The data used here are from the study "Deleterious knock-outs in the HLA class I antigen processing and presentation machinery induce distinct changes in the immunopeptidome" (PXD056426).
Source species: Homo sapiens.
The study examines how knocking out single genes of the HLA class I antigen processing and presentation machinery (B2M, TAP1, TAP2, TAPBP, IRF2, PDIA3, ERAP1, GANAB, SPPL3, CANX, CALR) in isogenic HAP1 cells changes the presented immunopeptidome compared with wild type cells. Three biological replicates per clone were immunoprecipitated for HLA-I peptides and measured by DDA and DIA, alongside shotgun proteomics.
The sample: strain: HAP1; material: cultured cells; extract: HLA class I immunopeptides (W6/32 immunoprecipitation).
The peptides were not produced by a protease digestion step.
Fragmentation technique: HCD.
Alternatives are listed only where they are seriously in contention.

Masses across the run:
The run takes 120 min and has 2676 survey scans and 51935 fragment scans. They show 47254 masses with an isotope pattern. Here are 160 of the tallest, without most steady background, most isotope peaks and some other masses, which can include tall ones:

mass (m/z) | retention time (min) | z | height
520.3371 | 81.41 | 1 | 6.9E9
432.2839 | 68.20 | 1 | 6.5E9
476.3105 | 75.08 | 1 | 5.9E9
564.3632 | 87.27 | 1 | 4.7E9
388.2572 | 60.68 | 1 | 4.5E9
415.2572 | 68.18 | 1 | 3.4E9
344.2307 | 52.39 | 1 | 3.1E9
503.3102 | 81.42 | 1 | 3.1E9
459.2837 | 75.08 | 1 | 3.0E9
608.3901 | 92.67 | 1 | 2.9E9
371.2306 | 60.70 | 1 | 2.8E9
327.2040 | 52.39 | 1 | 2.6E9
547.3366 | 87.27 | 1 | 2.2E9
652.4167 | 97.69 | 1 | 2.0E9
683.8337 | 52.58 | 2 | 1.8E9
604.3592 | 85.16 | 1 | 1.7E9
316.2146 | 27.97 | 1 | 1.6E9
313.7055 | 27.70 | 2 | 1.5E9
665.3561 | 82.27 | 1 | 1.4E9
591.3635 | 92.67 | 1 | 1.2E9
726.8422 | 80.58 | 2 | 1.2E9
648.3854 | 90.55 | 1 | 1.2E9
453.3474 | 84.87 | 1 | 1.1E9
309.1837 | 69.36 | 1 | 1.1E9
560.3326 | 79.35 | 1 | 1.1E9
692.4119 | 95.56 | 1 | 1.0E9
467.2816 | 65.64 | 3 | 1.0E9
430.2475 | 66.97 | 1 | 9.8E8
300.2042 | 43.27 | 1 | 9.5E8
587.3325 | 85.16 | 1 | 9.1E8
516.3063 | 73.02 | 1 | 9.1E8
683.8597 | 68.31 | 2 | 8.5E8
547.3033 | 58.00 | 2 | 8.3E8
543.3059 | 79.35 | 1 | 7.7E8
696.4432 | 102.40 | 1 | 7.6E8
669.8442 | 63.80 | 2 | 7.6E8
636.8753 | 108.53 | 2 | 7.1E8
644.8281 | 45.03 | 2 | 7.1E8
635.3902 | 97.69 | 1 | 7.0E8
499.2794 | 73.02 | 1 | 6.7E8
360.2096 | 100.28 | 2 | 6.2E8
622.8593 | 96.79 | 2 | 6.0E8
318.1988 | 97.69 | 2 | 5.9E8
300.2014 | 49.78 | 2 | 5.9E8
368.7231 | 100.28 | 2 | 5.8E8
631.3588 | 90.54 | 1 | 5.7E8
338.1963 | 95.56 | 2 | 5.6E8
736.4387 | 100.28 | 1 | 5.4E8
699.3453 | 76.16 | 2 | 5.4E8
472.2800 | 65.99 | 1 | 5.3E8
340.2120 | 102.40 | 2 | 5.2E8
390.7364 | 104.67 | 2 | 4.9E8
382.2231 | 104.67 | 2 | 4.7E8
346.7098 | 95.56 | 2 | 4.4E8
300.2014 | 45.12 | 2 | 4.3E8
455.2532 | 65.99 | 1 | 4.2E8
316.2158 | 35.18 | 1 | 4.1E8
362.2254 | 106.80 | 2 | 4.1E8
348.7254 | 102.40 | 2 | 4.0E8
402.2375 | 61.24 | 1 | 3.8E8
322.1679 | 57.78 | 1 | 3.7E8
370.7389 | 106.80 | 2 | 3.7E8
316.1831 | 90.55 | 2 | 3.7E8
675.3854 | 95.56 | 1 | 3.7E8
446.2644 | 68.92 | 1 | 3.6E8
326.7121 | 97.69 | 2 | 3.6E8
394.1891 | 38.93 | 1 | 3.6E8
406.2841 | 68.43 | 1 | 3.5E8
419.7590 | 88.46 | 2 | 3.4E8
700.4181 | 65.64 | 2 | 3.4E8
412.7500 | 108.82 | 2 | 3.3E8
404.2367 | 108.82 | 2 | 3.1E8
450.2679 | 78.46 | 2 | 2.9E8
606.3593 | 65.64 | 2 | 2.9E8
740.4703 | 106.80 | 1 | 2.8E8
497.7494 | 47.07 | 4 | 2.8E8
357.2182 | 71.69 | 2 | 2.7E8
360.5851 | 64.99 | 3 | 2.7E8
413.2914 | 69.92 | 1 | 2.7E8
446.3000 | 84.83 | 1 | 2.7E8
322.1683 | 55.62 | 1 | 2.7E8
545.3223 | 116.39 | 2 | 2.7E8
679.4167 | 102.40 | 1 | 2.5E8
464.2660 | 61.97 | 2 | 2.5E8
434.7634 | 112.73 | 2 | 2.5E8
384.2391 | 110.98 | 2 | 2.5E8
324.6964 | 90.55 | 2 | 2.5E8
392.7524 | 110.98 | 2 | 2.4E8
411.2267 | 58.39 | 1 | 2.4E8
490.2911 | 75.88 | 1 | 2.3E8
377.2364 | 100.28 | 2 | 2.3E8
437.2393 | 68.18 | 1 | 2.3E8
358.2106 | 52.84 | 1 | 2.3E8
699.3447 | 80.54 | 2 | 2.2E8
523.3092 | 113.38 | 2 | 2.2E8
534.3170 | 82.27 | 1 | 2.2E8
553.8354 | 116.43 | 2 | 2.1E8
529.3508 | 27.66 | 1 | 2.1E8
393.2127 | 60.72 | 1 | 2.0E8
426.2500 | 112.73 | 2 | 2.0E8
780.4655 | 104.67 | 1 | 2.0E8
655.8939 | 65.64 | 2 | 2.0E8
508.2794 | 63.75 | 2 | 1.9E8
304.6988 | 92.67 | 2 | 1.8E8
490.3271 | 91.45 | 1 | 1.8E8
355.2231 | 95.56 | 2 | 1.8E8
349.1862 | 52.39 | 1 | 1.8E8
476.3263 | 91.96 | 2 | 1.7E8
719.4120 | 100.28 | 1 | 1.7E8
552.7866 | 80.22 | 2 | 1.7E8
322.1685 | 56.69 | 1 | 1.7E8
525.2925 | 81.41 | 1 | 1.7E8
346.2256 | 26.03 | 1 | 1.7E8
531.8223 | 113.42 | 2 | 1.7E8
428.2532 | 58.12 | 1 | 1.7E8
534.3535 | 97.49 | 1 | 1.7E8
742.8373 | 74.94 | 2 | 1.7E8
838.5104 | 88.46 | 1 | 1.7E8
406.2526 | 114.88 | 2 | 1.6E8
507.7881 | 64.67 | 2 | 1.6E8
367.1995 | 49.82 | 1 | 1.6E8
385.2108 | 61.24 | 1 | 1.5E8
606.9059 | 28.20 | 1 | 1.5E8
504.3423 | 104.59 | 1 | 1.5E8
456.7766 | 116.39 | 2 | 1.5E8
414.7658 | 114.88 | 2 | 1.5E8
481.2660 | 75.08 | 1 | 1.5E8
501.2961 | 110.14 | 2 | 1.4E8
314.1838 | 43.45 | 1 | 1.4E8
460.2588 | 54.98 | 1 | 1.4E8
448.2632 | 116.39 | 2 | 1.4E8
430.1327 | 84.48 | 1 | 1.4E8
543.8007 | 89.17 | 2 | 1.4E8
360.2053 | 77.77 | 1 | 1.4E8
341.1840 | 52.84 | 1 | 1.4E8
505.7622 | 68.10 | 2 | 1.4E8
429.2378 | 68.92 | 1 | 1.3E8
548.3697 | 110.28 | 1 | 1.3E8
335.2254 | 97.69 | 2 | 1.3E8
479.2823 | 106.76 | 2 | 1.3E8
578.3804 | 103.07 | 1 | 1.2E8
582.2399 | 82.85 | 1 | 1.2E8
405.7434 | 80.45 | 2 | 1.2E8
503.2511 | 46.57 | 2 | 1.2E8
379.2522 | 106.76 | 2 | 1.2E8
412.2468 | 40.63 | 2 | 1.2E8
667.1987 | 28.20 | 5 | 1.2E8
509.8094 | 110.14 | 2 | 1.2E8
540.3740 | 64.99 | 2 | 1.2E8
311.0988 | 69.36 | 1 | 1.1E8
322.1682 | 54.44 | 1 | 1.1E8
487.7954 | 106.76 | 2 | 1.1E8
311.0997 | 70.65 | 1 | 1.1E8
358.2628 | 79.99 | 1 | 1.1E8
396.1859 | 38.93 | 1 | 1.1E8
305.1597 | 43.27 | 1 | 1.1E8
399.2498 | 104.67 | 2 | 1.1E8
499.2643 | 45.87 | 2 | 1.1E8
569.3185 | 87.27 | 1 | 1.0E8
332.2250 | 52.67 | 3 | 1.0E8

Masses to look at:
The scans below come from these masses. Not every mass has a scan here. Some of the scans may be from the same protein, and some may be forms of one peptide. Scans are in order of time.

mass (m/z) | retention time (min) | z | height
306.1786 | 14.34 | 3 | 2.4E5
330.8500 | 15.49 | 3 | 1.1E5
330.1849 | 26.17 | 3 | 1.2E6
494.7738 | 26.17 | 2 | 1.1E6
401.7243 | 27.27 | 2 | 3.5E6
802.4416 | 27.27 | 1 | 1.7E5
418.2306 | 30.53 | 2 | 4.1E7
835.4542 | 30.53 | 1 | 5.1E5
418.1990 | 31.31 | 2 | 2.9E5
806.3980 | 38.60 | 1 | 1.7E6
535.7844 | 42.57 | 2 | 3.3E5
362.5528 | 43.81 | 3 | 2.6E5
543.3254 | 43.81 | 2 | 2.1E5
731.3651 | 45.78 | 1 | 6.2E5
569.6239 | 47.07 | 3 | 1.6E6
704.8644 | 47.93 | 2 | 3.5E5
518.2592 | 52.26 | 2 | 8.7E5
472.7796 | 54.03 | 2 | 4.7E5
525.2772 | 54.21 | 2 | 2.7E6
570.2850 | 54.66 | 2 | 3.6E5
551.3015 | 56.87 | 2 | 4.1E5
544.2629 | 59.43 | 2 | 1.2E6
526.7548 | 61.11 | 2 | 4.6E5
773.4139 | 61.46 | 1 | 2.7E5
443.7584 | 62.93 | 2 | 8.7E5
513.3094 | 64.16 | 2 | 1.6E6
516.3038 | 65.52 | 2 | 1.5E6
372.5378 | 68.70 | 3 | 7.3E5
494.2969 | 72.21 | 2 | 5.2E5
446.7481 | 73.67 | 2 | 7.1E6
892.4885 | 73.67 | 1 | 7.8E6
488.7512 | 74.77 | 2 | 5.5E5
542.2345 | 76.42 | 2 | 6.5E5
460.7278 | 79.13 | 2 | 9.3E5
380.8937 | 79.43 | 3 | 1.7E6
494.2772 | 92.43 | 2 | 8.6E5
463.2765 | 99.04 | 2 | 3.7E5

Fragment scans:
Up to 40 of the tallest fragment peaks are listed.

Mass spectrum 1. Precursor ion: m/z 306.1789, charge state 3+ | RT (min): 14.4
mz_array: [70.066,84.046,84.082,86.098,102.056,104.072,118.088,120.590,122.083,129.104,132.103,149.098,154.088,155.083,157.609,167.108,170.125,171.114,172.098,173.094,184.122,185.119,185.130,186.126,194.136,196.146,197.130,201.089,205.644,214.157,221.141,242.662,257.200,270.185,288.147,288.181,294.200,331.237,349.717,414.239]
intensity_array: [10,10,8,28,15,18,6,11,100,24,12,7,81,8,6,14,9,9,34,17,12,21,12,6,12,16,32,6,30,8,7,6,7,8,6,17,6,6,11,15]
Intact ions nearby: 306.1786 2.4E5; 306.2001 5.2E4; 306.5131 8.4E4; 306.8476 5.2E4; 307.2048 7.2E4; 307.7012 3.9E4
Peak assignments:
* 132.103 = y1 +L
* 331.237 = y3 +KA
* 294.200 = y6^2 +AGK
* 201.089 = b2 +AE
* 185.130 = y2-H2O
* 157.609 = y3-NH3^2
* 349.717 = y7-H2O^2
* 414.239 = y8-H2O^2
* 173.094 = a2
* 84.046 = E-H2O immonium
* 84.082 = K-NH3 immonium
* 86.098 = L/I immonium
* 102.056 = E immonium
Matches:
* AEEAGKKAL, confident, 99%
From: Sterol carrier protein 2 (SCP2, P22307)

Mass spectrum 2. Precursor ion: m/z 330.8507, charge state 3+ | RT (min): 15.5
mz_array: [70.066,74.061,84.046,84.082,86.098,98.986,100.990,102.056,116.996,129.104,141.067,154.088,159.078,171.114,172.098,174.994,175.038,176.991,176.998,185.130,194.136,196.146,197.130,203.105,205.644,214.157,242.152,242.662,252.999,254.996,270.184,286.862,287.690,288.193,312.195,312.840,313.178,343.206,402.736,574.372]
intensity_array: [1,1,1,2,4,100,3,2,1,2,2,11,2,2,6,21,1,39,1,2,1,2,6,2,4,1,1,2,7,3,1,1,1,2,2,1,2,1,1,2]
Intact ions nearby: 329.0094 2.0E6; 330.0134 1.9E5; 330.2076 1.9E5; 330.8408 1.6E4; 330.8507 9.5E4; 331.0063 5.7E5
Peak assignments:
* 574.372 = y5
* 287.690 = y5^2
* 402.736 = y7^2 +TE
* 185.130 = y2-H2O
* 343.206 = y6-H2O^2
* 159.078 = a2
* 74.061 = T immonium
* 84.046 = E-H2O immonium
* 84.082 = K-NH3 immonium
* 86.098 = L/I immonium
* 102.056 = E immonium
Matches:
* GETESKRAL, leaning, 70%
* something unlisted, doubtful, 30%
From: Supervillin (SVIL, O95425), if the peptide is right

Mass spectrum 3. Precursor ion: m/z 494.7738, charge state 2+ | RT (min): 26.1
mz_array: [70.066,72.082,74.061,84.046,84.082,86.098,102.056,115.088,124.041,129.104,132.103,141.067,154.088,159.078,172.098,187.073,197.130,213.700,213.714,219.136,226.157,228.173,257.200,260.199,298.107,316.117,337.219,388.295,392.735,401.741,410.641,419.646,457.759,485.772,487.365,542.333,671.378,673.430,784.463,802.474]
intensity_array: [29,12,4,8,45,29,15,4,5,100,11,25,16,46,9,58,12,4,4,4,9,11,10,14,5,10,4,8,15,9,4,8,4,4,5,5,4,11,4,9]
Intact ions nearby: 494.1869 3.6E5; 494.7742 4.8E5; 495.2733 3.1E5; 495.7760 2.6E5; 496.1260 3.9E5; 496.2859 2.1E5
Peak assignments:
* 132.103 = y1 +L
* 260.199 = y2 +K
* 388.295 = y3 +K
* 487.365 = y4 +V
* 673.430 = y6 +GE
* 337.219 = y6^2
* 802.474 = y7 +E
* 401.741 = y7^2
* 187.073 = b2 +GE
* 316.117 = b3 +E
* 784.463 = y7-H2O
* 392.735 = y7-H2O^2
* 298.107 = b3-H2O
* 159.078 = a2
* 485.772 = parent-H2O^2
* 228.173 = internal VK
* 257.200 = internal KK
* 72.082 = V immonium
* 84.046 = E-H2O immonium
* 84.082 = K-NH3 immonium
* 86.098 = L/I immonium
* 102.056 = E immonium
Matches:
* GEEGEVKKL, confident, 99%
From: Protein SCAF11 (SCAF11, Q99590)

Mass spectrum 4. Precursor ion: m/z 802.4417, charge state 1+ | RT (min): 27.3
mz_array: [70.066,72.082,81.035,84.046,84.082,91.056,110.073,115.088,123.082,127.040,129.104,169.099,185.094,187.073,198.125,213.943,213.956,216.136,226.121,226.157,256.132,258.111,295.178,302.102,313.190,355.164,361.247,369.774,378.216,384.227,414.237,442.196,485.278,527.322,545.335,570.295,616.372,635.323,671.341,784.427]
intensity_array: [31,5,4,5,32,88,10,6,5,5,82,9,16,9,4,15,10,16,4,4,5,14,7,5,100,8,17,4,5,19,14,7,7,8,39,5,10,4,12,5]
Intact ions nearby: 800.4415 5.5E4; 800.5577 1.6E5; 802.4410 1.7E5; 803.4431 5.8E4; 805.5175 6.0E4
Peak assignments:
* 361.247 = y3 +KTL
* 545.335 = y5 +PS
* 616.372 = y6 +A
* 187.073 = b2 +GE
* 258.111 = b3 +A
* 355.164 = b4 +P
* 442.196 = b5 +S
* 570.295 = b6 +K
* 671.341 = b7 +T
* 527.322 = y5-H2O
* 784.427 = parent-H2O
* 256.132 = internal APS
* 295.178 = internal PSK-H2O
* 313.190 = internal PSK
* 384.227 = internal APSK
* 414.237 = internal PSKT
* 70.066 = P immonium
* 84.046 = E-H2O immonium
* 84.082 = K-NH3 immonium
Matches:
* GEAPSKTL, confident, 99%
From: PRELI domain-containing protein 1, mitochondrial (PRELID1, Q9Y255)

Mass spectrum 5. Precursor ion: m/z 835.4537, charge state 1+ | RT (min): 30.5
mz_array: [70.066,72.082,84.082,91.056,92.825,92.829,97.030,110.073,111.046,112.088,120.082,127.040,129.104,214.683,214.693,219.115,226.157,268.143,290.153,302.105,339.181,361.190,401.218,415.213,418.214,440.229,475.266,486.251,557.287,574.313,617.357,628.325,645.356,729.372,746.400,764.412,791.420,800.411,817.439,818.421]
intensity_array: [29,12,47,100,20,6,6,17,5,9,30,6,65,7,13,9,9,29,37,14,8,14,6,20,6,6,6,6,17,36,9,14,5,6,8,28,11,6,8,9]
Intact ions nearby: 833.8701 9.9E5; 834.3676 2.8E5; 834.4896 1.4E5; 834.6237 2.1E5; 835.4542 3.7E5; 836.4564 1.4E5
Peak assignments:
* 475.266 = y5
* 764.412 = y8 +AFA
* 290.153 = b3 +AAF
* 361.190 = b4 +A
* 418.214 = b5 +G
* 574.313 = b6 +R
* 645.356 = b7 +A
* 746.400 = b8 +T
* 401.218 = y4-NH3
* 557.287 = b6-NH3
* 628.325 = b7-NH3
* 729.372 = b8-NH3
* 617.357 = a7
* 817.439 = parent-H2O
* 818.421 = parent-NH3
* 112.088 = R-NH3 immonium
* 120.082 = F immonium
Matches:
* AAFAGRATA, confident, 99%
From: Beta-hexosaminidase subunit alpha (HEXA, P06865)

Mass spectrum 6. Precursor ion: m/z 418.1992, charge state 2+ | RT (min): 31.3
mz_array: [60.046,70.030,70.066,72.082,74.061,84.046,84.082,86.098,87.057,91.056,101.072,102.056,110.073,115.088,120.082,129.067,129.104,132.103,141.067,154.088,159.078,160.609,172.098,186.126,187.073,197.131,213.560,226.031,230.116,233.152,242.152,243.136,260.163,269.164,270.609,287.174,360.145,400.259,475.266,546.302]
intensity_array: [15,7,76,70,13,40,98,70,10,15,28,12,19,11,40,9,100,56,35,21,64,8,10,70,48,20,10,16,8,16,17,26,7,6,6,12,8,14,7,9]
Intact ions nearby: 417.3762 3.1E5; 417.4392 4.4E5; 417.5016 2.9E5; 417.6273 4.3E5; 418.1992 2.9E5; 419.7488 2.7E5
Peak assignments:
* 132.103 = y1 +L
* 260.163 = y2 +Q
* 187.073 = b2 +GE
* 242.152 = y2-H2O
* 243.136 = y2-NH3
* 159.078 = a2
* 60.046 = S immonium
* 74.061 = T immonium
* 84.046 = E-H2O immonium
* 86.098 = L/I immonium
* 101.072 = Q immonium
* 102.056 = E immonium
Matches:
* GEGGSSTQL, fairly confident, 90%
From: E3 ubiquitin-protein ligase HUWE1 (HUWE1, Q7Z6Z7)

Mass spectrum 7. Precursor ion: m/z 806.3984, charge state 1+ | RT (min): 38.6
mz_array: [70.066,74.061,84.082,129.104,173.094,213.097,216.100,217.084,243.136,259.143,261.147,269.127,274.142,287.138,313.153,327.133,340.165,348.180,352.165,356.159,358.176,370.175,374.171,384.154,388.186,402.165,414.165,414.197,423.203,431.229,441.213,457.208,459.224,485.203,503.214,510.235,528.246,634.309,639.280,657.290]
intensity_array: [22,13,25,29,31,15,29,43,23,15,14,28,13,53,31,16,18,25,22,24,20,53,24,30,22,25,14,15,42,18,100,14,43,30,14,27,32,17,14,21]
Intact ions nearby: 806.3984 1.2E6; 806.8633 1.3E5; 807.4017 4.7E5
Peak assignments:
* 261.147 = y2 +EL
* 348.180 = y3 +S
* 634.309 = y7
* 173.094 = b2 +TA
* 274.142 = b3 +T
* 388.186 = b5 +GG
* 459.224 = b6 +A
* 243.136 = y2-H2O
* 313.153 = b4-H2O
* 370.175 = b5-H2O
* 441.213 = b6-H2O
* 528.246 = b7-H2O
* 657.290 = b8-H2O
* 74.061 = a1
* 431.229 = a6
* 216.100 = internal TGG
* 287.138 = internal ATGG
Matches:
* TATGGASEL, confident, 98%
From: Hepatocyte nuclear factor 3-alpha (FOXA1, P55317)

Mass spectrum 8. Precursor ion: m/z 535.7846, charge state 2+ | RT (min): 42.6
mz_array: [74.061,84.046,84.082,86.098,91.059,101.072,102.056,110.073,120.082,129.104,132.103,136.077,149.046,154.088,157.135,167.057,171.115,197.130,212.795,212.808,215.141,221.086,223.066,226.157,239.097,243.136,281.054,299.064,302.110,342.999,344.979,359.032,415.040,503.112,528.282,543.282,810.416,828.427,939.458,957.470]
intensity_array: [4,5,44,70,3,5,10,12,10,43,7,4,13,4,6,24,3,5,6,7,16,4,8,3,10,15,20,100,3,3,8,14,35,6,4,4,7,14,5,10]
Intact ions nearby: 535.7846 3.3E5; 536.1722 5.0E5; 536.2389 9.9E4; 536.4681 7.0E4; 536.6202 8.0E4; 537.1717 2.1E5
Peak assignments:
* 132.103 = y1 +L
* 543.282 = y5
* 828.427 = y7 +ER
* 957.470 = y8 +E
* 243.136 = b2 +IE
* 528.282 = b4 +ER
* 810.416 = b7 +PGQ
* 939.458 = b8 +E
* 215.141 = a2
* 84.046 = E-H2O immonium
* 86.098 = L/I immonium
* 101.072 = Q immonium
* 102.056 = E immonium
Matches:
* IEERPGQEL, confident, 99%
From: Methylthioribose-1-phosphate isomerase (MRI1, Q9BV20)

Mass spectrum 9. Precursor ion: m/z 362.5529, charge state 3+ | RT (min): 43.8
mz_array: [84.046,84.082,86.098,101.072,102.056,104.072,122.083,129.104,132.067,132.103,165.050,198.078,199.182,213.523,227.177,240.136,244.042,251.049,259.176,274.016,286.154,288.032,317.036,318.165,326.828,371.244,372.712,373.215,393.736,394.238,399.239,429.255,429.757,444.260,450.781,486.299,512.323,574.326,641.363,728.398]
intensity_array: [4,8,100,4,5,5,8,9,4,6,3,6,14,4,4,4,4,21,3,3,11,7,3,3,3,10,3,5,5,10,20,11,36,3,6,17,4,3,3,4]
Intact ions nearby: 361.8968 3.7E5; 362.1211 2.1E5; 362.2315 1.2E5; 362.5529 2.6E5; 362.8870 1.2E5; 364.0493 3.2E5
Peak assignments:
* 132.103 = y1 +I
* 574.326 = y5
* 286.154 = b2 +RE
* 399.239 = b3 +L
* 512.323 = b4 +L
* 641.363 = b5 +E
* 371.244 = a3
* 199.182 = internal LL-CO
* 227.177 = internal LL
* 84.046 = E-H2O immonium
* 84.082 = K-NH3 immonium
* 86.098 = L/I immonium
* 101.072 = Q immonium
* 102.056 = E immonium
Matches:
* RELLEKQGI, confident, 99%
From: Kinesin-like protein KIF1A (KIF1A, Q12756) (or a close relative)

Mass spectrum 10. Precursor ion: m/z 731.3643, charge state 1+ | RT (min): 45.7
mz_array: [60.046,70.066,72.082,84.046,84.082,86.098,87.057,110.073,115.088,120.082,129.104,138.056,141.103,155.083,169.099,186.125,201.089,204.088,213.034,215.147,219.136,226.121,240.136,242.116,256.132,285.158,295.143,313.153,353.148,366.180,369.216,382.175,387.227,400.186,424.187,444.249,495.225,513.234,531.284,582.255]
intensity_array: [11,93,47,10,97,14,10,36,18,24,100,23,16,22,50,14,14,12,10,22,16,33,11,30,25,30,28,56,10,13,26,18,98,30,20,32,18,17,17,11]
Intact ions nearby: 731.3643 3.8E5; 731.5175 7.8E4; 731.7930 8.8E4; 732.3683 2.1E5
Peak assignments:
* 219.136 = y2 +SL
* 387.227 = y4 +PA
* 444.249 = y5 +G
* 531.284 = y6 +S
* 201.089 = b2 +AE
* 513.234 = b6
* 369.216 = y4-H2O
* 424.187 = b5-H2O
* 495.225 = b6-H2O
* 582.255 = b7-H2O
* 226.121 = internal GPA
* 242.116 = internal SGP
* 256.132 = internal PAS
* 313.153 = internal SGPA
* 60.046 = S immonium
* 70.066 = P immonium
* 84.046 = E-H2O immonium
* 86.098 = L/I immonium
Matches:
* AESGPASL, confident, 99%
From: Sterol regulatory element-binding protein 1 (SREBF1, P36956)

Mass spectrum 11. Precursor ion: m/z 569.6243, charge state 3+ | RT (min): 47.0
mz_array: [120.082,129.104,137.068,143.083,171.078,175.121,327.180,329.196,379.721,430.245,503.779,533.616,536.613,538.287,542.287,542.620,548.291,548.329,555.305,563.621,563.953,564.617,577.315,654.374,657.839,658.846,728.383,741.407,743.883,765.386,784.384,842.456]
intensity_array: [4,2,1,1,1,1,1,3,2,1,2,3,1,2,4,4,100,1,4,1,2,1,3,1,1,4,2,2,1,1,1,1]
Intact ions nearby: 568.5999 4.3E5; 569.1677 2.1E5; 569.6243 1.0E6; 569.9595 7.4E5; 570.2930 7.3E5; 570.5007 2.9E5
Peak assignments:
* 175.121 = y1 +R
* 329.196 = y3 +PG
* 379.721 = y7^2
* 430.245 = y8^2 +T
* 503.779 = y9^2 +F
* 577.315 = y10^2 +F
* 658.846 = y11^2 +Y
* 555.305 = y5-NH3
* 654.374 = y6-NH3
* 741.407 = y7-NH3
* 842.456 = y8-NH3
* 728.383 = y12-NH3^2
* 171.078 = b2-CH4SO
* 327.180 = b3-CH4SO
* 784.384 = b6-CH4SO
* 548.291 = parent-CH4SO^3
* 563.621 = parent-H2O^3
* 563.953 = parent-NH3^3
* 120.082 = F immonium
Matches:
* SM[Oxidation]RYFFTSVSRPGR, confident, 99%
From: HLA class I histocompatibility antigen, A alpha chain (HLA-A, P04439)

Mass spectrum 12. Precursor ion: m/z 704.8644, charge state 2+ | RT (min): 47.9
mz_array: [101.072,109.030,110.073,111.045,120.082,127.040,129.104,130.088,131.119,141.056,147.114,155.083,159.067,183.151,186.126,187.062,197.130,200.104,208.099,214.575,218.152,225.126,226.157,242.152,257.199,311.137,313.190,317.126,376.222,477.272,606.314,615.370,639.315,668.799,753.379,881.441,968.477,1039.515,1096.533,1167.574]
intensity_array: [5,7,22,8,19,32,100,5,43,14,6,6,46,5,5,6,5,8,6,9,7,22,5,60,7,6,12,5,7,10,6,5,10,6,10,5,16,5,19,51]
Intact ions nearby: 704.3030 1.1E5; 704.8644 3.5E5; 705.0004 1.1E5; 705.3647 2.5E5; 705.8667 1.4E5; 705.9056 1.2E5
Peak assignments:
* 147.114 = y1 +K
* 218.152 = y2 +A
* 376.222 = y4 +SA
* 477.272 = y5 +T
* 606.314 = y6 +E
* 753.379 = y7 +F
* 881.441 = y8 +Q
* 968.477 = y9 +S
* 1039.515 = y10 +A
* 1096.533 = y11 +G
* 1167.574 = y12 +A
* 242.152 = b2 +LQ
* 313.190 = b3 +A
* 129.104 = y1-H2O
* 130.088 = y1-NH3
* 225.126 = b2-NH3
* 639.315 = b7-NH3
* 200.104 = internal QA
* 101.072 = Q immonium
* 120.082 = F immonium
Matches:
* LQAGASQFETSAAK, confident, 99%
From: Vesicle-associated membrane protein 2 (VAMP2, P63027) (or a close relative)

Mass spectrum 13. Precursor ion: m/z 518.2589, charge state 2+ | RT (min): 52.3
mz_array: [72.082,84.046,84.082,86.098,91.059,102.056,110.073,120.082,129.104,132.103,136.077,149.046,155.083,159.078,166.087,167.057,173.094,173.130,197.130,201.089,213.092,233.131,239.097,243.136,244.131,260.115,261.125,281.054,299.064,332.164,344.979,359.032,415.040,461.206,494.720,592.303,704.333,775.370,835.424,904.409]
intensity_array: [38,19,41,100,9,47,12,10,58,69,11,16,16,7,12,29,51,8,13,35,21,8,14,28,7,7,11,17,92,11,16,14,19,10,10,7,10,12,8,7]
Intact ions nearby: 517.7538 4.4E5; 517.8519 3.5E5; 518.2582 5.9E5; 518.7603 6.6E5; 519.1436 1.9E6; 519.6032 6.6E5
Peak assignments:
* 132.103 = y1 +L
* 592.303 = y5
* 835.424 = y7 +DK
* 201.089 = b2 +AE
* 704.333 = b6
* 775.370 = b7 +A
* 904.409 = b8 +E
* 243.136 = y2-H2O
* 173.094 = a2
* 332.164 = internal PYA
* 461.206 = internal PYAE
* 84.046 = E-H2O immonium
* 84.082 = K-NH3 immonium
* 86.098 = L/I immonium
* 102.056 = E immonium
* 136.077 = Y immonium
Matches:
* AEDKPYAEL, confident, 99%
From: Mannose-6-phosphate isomerase (MPI, P34949)

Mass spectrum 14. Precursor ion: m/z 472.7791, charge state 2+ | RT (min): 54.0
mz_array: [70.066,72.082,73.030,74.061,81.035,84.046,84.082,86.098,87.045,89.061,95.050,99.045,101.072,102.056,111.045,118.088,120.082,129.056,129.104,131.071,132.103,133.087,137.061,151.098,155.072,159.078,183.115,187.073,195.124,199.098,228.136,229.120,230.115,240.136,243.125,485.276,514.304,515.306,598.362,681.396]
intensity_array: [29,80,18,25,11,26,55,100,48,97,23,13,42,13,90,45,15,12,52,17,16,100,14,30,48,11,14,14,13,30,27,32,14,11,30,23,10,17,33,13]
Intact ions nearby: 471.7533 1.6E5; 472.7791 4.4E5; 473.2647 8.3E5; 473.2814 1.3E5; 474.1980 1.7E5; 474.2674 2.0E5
Peak assignments:
* 118.088 = y1 +V
* 485.276 = b5
* 598.362 = b6 +L
* 228.136 = y2-H2O
* 229.120 = y2-NH3
* 240.136 = b2-H2O
* 681.396 = b7-H2O
* 72.082 = V immonium
* 74.061 = T immonium
* 84.046 = E-H2O immonium
* 84.082 = K-NH3 immonium
* 86.098 = L/I immonium
* 101.072 = Q immonium
* 102.056 = E immonium
Matches:
* KEIGGLTQV, tentative, 45%
* KELNLTNI, tentative, 40%
Another sequence also explains some of the peaks.
From: AT-rich interactive domain-containing protein 1A (ARID1A, O14497), if the peptide is right

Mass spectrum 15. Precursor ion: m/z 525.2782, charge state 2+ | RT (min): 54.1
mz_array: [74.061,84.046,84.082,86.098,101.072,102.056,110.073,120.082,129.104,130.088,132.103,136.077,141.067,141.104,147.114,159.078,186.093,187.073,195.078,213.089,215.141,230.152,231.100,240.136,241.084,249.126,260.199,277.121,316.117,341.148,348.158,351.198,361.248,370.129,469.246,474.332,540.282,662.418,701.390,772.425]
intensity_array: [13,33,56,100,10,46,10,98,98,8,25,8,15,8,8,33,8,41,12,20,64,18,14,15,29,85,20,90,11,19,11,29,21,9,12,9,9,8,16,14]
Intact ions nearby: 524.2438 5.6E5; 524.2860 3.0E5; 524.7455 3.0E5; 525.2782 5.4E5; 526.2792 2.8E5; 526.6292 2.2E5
Peak assignments:
* 132.103 = y1 +L
* 260.199 = y2 +K
* 361.248 = y3 +T
* 474.332 = y4 +L
* 662.418 = y6 +ST
* 241.084 = b2-H2O
* 370.129 = b3-H2O
* 102.056 = a1
* 231.100 = a2
* 74.061 = T immonium
* 84.046 = E-H2O immonium
* 84.082 = K-NH3 immonium
* 86.098 = L/I immonium
Matches:
* EEESTLTKL, confident, 99%
From: Hypoxia up-regulated protein 1 (HYOU1, Q9Y4L1)

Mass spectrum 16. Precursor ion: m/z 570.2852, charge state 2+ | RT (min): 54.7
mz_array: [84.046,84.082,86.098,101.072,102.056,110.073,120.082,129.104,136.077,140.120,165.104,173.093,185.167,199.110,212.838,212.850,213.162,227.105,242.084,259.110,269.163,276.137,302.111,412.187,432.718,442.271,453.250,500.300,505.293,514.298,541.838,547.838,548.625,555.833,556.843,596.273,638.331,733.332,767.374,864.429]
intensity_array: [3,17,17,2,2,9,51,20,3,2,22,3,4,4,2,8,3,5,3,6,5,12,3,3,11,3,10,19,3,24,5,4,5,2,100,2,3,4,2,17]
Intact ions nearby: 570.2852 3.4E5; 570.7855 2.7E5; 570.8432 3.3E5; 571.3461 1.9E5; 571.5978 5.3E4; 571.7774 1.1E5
Peak assignments:
* 269.163 = y2 +HL
* 453.250 = y4 +PS
* 638.331 = y6 +AN
* 767.374 = y7 +E
* 864.429 = y8 +P
* 432.718 = y8^2
* 276.137 = b2 +FQ
* 259.110 = b2-NH3
* 412.187 = internal PEAN
* 596.273 = internal PEANPS
* 84.046 = E-H2O immonium
* 86.098 = L/I immonium
* 101.072 = Q immonium
* 102.056 = E immonium
* 110.073 = H immonium
* 120.082 = F immonium
Matches:
* FQPEANPSHL, confident, 99%
From: Palladin (PALLD, Q8WX93)

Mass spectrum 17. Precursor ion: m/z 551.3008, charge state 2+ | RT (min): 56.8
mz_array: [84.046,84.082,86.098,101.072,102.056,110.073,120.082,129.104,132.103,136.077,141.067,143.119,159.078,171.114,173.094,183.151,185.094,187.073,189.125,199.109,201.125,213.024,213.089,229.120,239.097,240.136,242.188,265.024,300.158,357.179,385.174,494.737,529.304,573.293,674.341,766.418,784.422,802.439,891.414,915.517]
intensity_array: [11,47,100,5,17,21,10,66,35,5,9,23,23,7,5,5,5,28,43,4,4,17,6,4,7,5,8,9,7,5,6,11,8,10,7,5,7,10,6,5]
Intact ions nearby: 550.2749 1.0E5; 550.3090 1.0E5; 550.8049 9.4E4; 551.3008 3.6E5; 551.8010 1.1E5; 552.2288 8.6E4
Peak assignments:
* 132.103 = y1 +L
* 189.125 = y2 +G
* 573.293 = y6
* 674.341 = y7 +T
* 802.439 = y8 +K
* 915.517 = y9 +I
* 187.073 = b2 +GE
* 300.158 = b3 +I
* 529.304 = b5 +KT
* 784.422 = b8 +PTG
* 171.114 = y2-H2O
* 357.179 = y4-H2O
* 766.418 = b8-H2O
* 159.078 = a2
* 199.109 = internal TP
* 242.188 = internal IK
* 385.174 = internal PTGE
* 84.046 = E-H2O immonium
* 84.082 = K-NH3 immonium
* 86.098 = L/I immonium
* 102.056 = E immonium
Matches:
* GEIKTPTGEGL, confident, 99%
From: Supervillin (SVIL, O95425)

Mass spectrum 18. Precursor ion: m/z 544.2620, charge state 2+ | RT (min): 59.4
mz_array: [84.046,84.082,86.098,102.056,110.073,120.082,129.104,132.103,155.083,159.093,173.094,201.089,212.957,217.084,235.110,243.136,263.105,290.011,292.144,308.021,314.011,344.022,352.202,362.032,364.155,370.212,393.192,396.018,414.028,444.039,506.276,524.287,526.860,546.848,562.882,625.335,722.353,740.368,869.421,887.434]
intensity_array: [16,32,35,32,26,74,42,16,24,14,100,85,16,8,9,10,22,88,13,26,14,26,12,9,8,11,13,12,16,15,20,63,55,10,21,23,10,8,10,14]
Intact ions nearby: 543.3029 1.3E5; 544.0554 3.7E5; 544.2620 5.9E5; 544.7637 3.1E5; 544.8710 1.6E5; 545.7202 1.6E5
Peak assignments:
* 132.103 = y1 +L
* 370.212 = y3 +HT
* 524.287 = y5 +PG
* 625.335 = y6 +T
* 740.368 = y7 +D
* 887.434 = y8 +F
* 201.089 = b2 +AE
* 352.202 = y3-H2O
* 506.276 = y5-H2O
* 722.353 = y7-H2O
* 869.421 = y8-H2O
* 173.094 = a2
* 155.083 = internal PG
* 217.084 = internal DT
* 235.110 = internal FD-CO
* 263.105 = internal FD
* 292.144 = internal PGH
* 364.155 = internal FDT
* 393.192 = internal TPGH
* 84.046 = E-H2O immonium
* 86.098 = L/I immonium
* 102.056 = E immonium
* 110.073 = H immonium
* 120.082 = F immonium
Matches:
* AEFDTPGHTL, confident, 99%
From: Beta-hexosaminidase subunit alpha (HEXA, P06865)

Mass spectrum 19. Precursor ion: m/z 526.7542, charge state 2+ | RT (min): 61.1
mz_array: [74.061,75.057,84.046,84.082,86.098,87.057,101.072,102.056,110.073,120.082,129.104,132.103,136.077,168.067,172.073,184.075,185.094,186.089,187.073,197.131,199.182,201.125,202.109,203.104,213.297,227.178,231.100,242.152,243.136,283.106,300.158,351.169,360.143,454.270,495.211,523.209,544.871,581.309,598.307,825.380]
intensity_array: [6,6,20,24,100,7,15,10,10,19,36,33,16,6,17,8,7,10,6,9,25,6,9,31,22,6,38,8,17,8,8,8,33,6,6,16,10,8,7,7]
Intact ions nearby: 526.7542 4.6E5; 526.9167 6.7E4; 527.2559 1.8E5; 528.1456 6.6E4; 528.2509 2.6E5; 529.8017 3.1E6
Peak assignments:
* 132.103 = y1 +L
* 231.100 = b2 +TE
* 360.143 = b3 +E
* 523.209 = b4 +Y
* 242.152 = y2-H2O
* 243.136 = y2-NH3
* 300.158 = y3-NH3
* 74.061 = a1
* 203.104 = a2
* 495.211 = a4
* 172.073 = internal NG
* 186.089 = internal GQ
* 84.046 = E-H2O immonium
* 86.098 = L/I immonium
* 87.057 = N immonium
* 101.072 = Q immonium
* 102.056 = E immonium
* 136.077 = Y immonium
Matches:
* TEEYVNGQL, fairly confident, 90%
* TEEAFTNQL, doubtful, 10%
Another sequence also explains some of the peaks.
From: U6 snRNA-associated Sm-like protein LSm6 (LSM6, P62312)

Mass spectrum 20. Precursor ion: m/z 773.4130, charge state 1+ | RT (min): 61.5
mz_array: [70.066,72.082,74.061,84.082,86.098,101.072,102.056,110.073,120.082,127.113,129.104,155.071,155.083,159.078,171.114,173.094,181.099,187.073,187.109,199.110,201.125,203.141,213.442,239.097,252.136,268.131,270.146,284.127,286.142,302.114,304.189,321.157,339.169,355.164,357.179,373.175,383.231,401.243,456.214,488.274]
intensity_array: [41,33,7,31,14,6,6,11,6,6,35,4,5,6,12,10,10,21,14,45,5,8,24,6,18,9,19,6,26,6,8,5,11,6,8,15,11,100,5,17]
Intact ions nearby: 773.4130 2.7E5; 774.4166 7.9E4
Peak assignments:
* 203.141 = y2 +AL
* 304.189 = y3 +T
* 401.243 = y4 +P
* 488.274 = y5 +S
* 187.073 = b2 +GE
* 286.142 = b3 +V
* 373.175 = b4 +S
* 383.231 = y4-H2O
* 355.164 = b4-H2O
* 159.078 = a2
* 155.083 = internal TA-H2O
* 171.114 = internal PT-CO
* 173.094 = internal TA
* 181.099 = internal PT-H2O
* 187.109 = internal VS
* 199.110 = internal PT
* 252.136 = internal PTA-H2O
* 270.146 = internal PTA
* 357.179 = internal SPTA
* 70.066 = P immonium
* 72.082 = V immonium
* 74.061 = T immonium
* 86.098 = L/I immonium
* 102.056 = E immonium
Matches:
* GEVSPTAL, confident, 99%
From: Solute carrier family 2, facilitated glucose transporter member 1 (SLC2A1, P11166)

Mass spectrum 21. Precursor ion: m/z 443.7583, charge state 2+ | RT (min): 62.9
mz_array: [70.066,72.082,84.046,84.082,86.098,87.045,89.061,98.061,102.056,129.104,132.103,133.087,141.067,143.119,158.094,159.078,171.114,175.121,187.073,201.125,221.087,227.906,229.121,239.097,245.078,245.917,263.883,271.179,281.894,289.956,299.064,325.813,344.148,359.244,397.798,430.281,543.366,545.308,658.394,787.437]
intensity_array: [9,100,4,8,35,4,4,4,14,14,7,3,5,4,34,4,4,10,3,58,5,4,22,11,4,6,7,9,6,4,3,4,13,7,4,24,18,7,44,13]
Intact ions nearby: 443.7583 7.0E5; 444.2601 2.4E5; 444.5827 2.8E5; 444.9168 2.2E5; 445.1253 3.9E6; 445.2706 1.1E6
Peak assignments:
* 132.103 = y1 +L
* 359.244 = y3 +AR
* 430.281 = y4 +A
* 543.366 = y5 +I
* 658.394 = y6 +D
* 787.437 = y7 +E
* 229.121 = b2 +VE
* 344.148 = b3 +D
* 271.179 = y2-NH3
* 201.125 = a2
* 245.078 = internal ED
* 72.082 = V immonium
* 84.046 = E-H2O immonium
* 86.098 = L/I immonium
* 102.056 = E immonium
Matches:
* VEDIAARL, confident, 98%
From: Sodium/potassium-transporting ATPase subunit alpha-1 (ATP1A1, P05023) (or a close relative)

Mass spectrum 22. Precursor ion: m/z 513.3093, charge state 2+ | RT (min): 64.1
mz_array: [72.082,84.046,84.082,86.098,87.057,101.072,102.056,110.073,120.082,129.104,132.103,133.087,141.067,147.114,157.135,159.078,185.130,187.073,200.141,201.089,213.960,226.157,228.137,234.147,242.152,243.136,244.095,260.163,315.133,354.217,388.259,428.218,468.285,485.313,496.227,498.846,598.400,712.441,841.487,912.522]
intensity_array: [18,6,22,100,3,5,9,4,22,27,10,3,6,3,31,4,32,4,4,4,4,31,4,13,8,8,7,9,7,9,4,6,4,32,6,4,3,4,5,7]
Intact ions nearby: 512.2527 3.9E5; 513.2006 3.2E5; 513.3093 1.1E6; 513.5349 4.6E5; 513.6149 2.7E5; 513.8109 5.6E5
Peak assignments:
* 132.103 = y1 +L
* 260.163 = y2 +Q
* 388.259 = y3 +K
* 485.313 = y4 +P
* 598.400 = y5 +L
* 712.441 = y6 +N
* 841.487 = y7 +E
* 912.522 = y8 +A
* 185.130 = b2 +IA
* 428.218 = b4 +EN
* 242.152 = y2-H2O
* 243.136 = y2-NH3
* 468.285 = y4-NH3
* 157.135 = a2
* 200.141 = internal NL-CO
* 201.089 = internal AE
* 226.157 = internal PK
* 228.137 = internal NL
* 244.095 = internal EN
* 315.133 = internal AEN
* 354.217 = internal PKQ
* 84.046 = E-H2O immonium
* 84.082 = K-NH3 immonium
* 86.098 = L/I immonium
* 87.057 = N immonium
* 101.072 = Q immonium
* 102.056 = E immonium
Matches:
* IAENLPKQL, confident, 99%
From: Zinc finger RNA-binding protein (ZFR, Q96KR1)

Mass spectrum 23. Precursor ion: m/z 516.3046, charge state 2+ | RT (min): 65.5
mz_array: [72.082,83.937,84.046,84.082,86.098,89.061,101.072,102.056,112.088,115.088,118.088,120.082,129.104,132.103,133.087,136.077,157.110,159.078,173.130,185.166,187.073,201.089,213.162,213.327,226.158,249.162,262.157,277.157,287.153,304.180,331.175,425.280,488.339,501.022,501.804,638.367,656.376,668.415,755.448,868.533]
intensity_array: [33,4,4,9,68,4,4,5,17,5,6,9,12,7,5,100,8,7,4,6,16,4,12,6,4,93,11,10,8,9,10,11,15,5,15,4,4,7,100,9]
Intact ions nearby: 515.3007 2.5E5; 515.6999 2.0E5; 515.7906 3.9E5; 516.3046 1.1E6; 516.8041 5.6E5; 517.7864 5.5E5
Peak assignments:
* 118.088 = y1 +V
* 425.280 = y4 +PPL
* 668.415 = y6 +SR
* 755.448 = y7 +S
* 868.533 = y8 +I
* 277.157 = b2 +YI
* 213.162 = y2-H2O
* 249.162 = a2
* 331.175 = internal SSR
* 72.082 = V immonium
* 86.098 = L/I immonium
* 112.088 = R-NH3 immonium
* 136.077 = Y immonium
Matches:
* YISSRPPLV, confident, 99%
From: Transmembrane protein 248 (TMEM248, Q9NWD8)

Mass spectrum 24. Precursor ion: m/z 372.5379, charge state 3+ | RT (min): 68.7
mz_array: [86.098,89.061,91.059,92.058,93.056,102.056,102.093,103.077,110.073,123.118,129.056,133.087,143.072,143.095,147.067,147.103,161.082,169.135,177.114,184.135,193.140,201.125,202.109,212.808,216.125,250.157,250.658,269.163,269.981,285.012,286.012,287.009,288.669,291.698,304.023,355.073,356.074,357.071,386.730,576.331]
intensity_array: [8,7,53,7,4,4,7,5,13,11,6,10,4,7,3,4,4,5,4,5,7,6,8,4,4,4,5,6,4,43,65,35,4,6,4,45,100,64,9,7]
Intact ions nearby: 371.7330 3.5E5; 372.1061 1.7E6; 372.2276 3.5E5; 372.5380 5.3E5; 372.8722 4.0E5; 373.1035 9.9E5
Peak assignments:
* 269.163 = y2 +HL
* 576.331 = y5 +HGI
* 288.669 = y5^2
* 386.730 = y7^2 +PV
* 201.125 = a2
* 86.098 = L/I immonium
* 102.056 = E immonium
* 110.073 = H immonium
Matches:
* VEDPVHGIHL, fairly confident, 90%
From: Protein PRRC1 (PRRC1, Q96M27)

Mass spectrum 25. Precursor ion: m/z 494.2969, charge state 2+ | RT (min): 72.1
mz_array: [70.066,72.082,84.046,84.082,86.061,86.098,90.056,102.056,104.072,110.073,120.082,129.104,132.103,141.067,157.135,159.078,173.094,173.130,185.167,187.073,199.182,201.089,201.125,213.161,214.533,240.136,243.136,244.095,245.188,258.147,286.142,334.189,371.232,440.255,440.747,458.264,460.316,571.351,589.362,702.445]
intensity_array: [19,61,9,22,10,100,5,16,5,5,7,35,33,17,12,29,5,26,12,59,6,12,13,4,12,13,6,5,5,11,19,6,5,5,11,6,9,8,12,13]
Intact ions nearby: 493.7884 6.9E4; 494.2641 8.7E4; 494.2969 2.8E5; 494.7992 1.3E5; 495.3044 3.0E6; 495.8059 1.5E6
Peak assignments:
* 132.103 = y1 +L
* 245.188 = y2 +L
* 460.316 = y4 +KS
* 589.362 = y5 +E
* 702.445 = y6 +L
* 187.073 = b2 +GE
* 286.142 = b3 +V
* 571.351 = y5-H2O
* 159.078 = a2
* 258.147 = a3
* 173.130 = internal SL-CO
* 185.167 = internal VL-CO
* 201.125 = internal SL
* 213.161 = internal VL
* 243.136 = internal LE
* 371.232 = internal LEK
* 458.264 = internal LEKS
* 72.082 = V immonium
* 84.046 = E-H2O immonium
* 84.082 = K-NH3 immonium
* 86.098 = L/I immonium
* 102.056 = E immonium
Matches:
* GEVLEKSLL, confident, 99%
From: Protein PRRC1 (PRRC1, Q96M27)

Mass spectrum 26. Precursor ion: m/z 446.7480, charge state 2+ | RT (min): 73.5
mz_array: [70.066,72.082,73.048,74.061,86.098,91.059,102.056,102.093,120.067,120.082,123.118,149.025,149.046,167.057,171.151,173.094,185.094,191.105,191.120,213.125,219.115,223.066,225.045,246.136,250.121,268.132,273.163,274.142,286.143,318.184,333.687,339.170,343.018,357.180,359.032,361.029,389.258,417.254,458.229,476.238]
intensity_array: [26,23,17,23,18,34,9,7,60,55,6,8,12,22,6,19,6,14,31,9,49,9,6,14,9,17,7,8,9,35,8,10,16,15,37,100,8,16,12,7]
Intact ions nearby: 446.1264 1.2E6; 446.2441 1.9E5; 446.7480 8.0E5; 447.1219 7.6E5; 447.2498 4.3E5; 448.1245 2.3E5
Peak assignments:
* 120.067 = y1 +T
* 191.105 = y2 +A
* 476.238 = y5 +PST
* 219.115 = b2 +FA
* 318.184 = b3 +V
* 417.254 = b4 +V
* 102.056 = y1-H2O
* 173.094 = y2-H2O
* 274.142 = y3-H2O
* 458.229 = y5-H2O
* 191.120 = a2
* 389.258 = a4
* 185.094 = internal PS
* 268.132 = internal PST-H2O
* 286.143 = internal PST
* 357.180 = internal PSTA
* 70.066 = P immonium
* 72.082 = V immonium
* 74.061 = T immonium
* 120.082 = F immonium
Matches:
* FAVVPSTAT, confident, 99%
From: Calsyntenin-1 (CLSTN1, O94985)

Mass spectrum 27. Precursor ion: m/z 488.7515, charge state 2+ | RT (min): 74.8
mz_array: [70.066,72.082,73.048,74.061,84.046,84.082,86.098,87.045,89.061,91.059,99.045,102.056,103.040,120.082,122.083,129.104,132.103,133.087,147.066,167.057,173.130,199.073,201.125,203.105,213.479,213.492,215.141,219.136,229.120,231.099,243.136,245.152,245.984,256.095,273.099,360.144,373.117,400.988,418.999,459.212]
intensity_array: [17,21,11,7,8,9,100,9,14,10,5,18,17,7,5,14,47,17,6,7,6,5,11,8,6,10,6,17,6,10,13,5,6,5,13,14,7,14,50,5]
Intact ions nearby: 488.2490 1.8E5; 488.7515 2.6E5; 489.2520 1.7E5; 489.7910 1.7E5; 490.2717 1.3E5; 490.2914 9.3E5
Peak assignments:
* 132.103 = y1 +L
* 231.099 = b2 +TE
* 360.144 = b3 +E
* 459.212 = b4 +V
* 243.136 = y2-H2O
* 74.061 = a1
* 203.105 = a2
* 72.082 = V immonium
* 84.046 = E-H2O immonium
* 86.098 = L/I immonium
* 102.056 = E immonium
Matches:
* TEEVIGSEL, confident, 99%
From: Sialidase-3 (NEU3, Q9UQ49)

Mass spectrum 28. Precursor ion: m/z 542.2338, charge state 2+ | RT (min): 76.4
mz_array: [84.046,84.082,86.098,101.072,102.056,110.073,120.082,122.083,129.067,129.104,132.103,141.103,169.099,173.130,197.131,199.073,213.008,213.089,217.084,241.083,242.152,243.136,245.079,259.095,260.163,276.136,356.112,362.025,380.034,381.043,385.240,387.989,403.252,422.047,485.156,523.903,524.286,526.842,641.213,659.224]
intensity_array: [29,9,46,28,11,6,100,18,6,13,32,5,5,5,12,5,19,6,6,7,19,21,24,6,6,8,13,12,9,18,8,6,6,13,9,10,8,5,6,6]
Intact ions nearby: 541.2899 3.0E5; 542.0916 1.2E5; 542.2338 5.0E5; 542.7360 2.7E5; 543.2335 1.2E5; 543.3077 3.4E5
Peak assignments:
* 132.103 = y1 +L
* 260.163 = y2 +Q
* 259.095 = b2 +EE
* 242.152 = y2-H2O
* 243.136 = y2-NH3
* 241.083 = b2-H2O
* 356.112 = b3-H2O
* 485.156 = b4-H2O
* 659.224 = b6-H2O
* 102.056 = a1
* 199.073 = internal ES-H2O
* 217.084 = internal ES
* 245.079 = internal ED
* 276.136 = internal FQ
* 84.046 = E-H2O immonium
* 86.098 = L/I immonium
* 101.072 = Q immonium
* 120.082 = F immonium
Matches:
* EEDESSFQL, fairly confident, 90%
From: Eukaryotic translation initiation factor 3 subunit D (EIF3D, O15371)

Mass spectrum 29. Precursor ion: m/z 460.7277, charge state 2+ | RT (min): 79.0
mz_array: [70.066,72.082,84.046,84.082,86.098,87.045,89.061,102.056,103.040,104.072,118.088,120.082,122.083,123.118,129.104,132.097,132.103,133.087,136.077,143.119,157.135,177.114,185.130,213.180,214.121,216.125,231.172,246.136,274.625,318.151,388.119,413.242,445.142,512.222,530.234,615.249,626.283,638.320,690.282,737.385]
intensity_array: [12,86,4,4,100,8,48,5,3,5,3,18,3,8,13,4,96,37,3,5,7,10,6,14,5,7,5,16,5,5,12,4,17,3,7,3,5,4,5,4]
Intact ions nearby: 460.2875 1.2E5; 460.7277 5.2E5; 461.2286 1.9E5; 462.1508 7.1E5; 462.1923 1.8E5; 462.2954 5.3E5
Peak assignments:
* 132.103 = y1 +L
* 231.172 = y2 +V
* 690.282 = b7
* 388.119 = b3-H2O
* 445.142 = b4-H2O
* 615.249 = b6-H2O
* 626.283 = b7-CH4SO
* 102.056 = a1
* 214.121 = internal GGV
* 318.151 = internal M[Oxidation]GI
* 72.082 = V immonium
* 84.046 = E-H2O immonium
* 86.098 = L/I immonium
Matches:
* EEM[Oxidation]GIGGVL, fairly confident, 90%
From: ATP-citrate synthase (ACLY, P53396)

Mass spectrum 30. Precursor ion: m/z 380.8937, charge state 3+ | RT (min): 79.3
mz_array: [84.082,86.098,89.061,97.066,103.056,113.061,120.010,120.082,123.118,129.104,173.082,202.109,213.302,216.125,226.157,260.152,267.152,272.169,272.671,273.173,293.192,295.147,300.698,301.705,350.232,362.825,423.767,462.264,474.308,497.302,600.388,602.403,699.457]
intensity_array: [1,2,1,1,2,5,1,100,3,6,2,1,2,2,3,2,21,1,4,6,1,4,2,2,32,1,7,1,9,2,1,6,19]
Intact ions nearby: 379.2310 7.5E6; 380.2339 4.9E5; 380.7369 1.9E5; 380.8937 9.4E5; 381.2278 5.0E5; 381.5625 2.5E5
Peak assignments:
* 474.308 = y4
* 602.403 = y5 +K
* 301.705 = y5^2
* 699.457 = y6 +P
* 350.232 = y6^2
* 423.767 = y7^2 +F
* 497.302 = y8^2 +F
* 295.147 = b2 +FF
* 293.192 = y5-NH3^2
* 267.152 = a2
* 226.157 = internal PK
* 84.082 = K-NH3 immonium
* 86.098 = L/I immonium
* 120.082 = F immonium
Matches:
* FFFPKSRIV, confident, 99%
From: Clusterin (CLU, P10909)

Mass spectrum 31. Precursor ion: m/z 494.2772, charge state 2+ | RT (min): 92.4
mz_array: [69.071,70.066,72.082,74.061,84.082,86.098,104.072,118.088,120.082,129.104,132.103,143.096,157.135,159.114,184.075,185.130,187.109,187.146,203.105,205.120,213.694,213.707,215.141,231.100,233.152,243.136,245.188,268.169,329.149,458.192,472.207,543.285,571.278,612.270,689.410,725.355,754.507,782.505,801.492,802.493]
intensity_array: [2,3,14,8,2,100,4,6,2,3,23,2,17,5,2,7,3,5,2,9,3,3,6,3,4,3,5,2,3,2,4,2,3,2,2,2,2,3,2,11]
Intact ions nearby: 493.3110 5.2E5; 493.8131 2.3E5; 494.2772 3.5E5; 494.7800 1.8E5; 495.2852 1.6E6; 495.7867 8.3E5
Peak assignments:
* 132.103 = y1 +L
* 245.188 = y2 +I
* 243.136 = b2 +IE
* 472.207 = b4 +ND
* 571.278 = b5 +V
* 725.355 = b7-H2O
* 215.141 = a2
* 543.285 = a5
* 329.149 = internal NDV
* 458.192 = internal ENDV
* 72.082 = V immonium
* 74.061 = T immonium
* 86.098 = L/I immonium
Matches:
* IENDVATIL, confident, 99%
From: Actin-binding protein WASF1 (WASF1, Q92558)

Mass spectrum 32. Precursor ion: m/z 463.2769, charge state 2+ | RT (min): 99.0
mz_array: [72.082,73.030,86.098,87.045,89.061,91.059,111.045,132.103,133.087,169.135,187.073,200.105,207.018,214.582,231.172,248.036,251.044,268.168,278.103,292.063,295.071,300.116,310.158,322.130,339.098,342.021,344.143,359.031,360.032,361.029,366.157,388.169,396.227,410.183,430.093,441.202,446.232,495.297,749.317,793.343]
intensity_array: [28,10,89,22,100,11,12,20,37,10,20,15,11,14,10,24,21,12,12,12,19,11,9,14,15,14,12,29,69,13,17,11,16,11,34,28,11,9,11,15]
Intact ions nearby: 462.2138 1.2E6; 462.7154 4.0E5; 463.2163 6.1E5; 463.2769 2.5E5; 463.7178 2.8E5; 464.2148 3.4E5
Peak assignments:
* 132.103 = y1 +L
* 231.172 = y2 +V
* 187.073 = b2 +GE
* 72.082 = V immonium
* 86.098 = L/I immonium
Matches:
* GEIPVAQVL, fairly confident, 90%
From: Diacylglycerol kinase epsilon (DGKE, P52429)

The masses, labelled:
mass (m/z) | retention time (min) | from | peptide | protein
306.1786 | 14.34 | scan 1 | AEEAGKKAL | SCP2
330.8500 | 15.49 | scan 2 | GETESKRAL (uncertain) | SVIL, if the peptide is right
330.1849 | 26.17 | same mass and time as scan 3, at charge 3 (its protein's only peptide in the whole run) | GEEGEVKKL | SCAF11 (rests on one peptide)
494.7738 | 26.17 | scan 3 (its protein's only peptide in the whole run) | GEEGEVKKL | SCAF11 (rests on one peptide)
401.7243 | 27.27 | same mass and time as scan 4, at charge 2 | GEAPSKTL | PRELID1
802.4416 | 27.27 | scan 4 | GEAPSKTL | PRELID1
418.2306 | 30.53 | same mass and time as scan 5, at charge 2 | AAFAGRATA | HEXA
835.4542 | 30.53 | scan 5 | AAFAGRATA | HEXA
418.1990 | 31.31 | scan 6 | GEGGSSTQL | HUWE1
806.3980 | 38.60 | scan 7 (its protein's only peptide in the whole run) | TATGGASEL | FOXA1 (rests on one peptide)
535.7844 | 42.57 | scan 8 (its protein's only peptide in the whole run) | IEERPGQEL | MRI1 (rests on one peptide)
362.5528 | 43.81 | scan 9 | RELLEKQGI | KIF1A (or a close relative)
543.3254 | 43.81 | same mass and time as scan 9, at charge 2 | RELLEKQGI | KIF1A (or a close relative)
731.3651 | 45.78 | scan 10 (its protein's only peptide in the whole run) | AESGPASL | SREBF1 (rests on one peptide)
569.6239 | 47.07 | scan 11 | SM[Oxidation]RYFFTSVSRPGR | HLA-A
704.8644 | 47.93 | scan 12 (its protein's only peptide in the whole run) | LQAGASQFETSAAK | VAMP2 (or a close relative) (rests on one peptide)
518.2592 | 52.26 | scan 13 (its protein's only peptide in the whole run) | AEDKPYAEL | MPI (rests on one peptide)
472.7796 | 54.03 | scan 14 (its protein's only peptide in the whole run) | KEIGGLTQV (only a guess) | ARID1A, if the peptide is right (rests on one peptide)
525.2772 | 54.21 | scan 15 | EEESTLTKL | HYOU1
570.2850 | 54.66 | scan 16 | FQPEANPSHL | PALLD
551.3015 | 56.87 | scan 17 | GEIKTPTGEGL | SVIL
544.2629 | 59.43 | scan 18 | AEFDTPGHTL | HEXA
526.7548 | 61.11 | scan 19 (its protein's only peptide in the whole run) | TEEYVNGQL | LSM6 (rests on one peptide)
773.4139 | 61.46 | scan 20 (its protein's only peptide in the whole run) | GEVSPTAL | SLC2A1 (rests on one peptide)
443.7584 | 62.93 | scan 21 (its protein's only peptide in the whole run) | VEDIAARL | ATP1A1 (or a close relative) (rests on one peptide)
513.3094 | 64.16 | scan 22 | IAENLPKQL | ZFR
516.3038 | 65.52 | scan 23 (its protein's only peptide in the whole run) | YISSRPPLV | TMEM248 (rests on one peptide)
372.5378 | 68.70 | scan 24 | VEDPVHGIHL | PRRC1
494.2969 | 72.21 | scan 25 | GEVLEKSLL | PRRC1
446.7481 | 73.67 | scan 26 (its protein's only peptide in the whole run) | FAVVPSTAT | CLSTN1 (rests on one peptide)
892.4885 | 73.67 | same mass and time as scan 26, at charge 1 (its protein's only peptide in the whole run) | FAVVPSTAT | CLSTN1 (rests on one peptide)
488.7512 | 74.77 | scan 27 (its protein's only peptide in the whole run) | TEEVIGSEL | NEU3 (rests on one peptide)
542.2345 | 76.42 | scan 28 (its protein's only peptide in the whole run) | EEDESSFQL | EIF3D (rests on one peptide)
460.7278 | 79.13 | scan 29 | EEM[Oxidation]GIGGVL | ACLY
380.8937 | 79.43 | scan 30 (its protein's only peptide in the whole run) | FFFPKSRIV | CLU (rests on one peptide)
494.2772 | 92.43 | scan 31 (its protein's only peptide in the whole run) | IENDVATIL | WASF1 (rests on one peptide)
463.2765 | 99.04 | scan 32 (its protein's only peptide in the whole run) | GEIPVAQVL | DGKE (rests on one peptide)

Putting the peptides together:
- Scans 5 and 18: 2 peptides of Beta-hexosaminidase subunit alpha (HEXA, P06865). These scans cover residues 14-22 and 255-264 of its 529 residues.
- Scans 24 and 25: 2 peptides of Protein PRRC1 (PRRC1, Q96M27). These scans cover residues 351-360 and 397-405 of its 445 residues.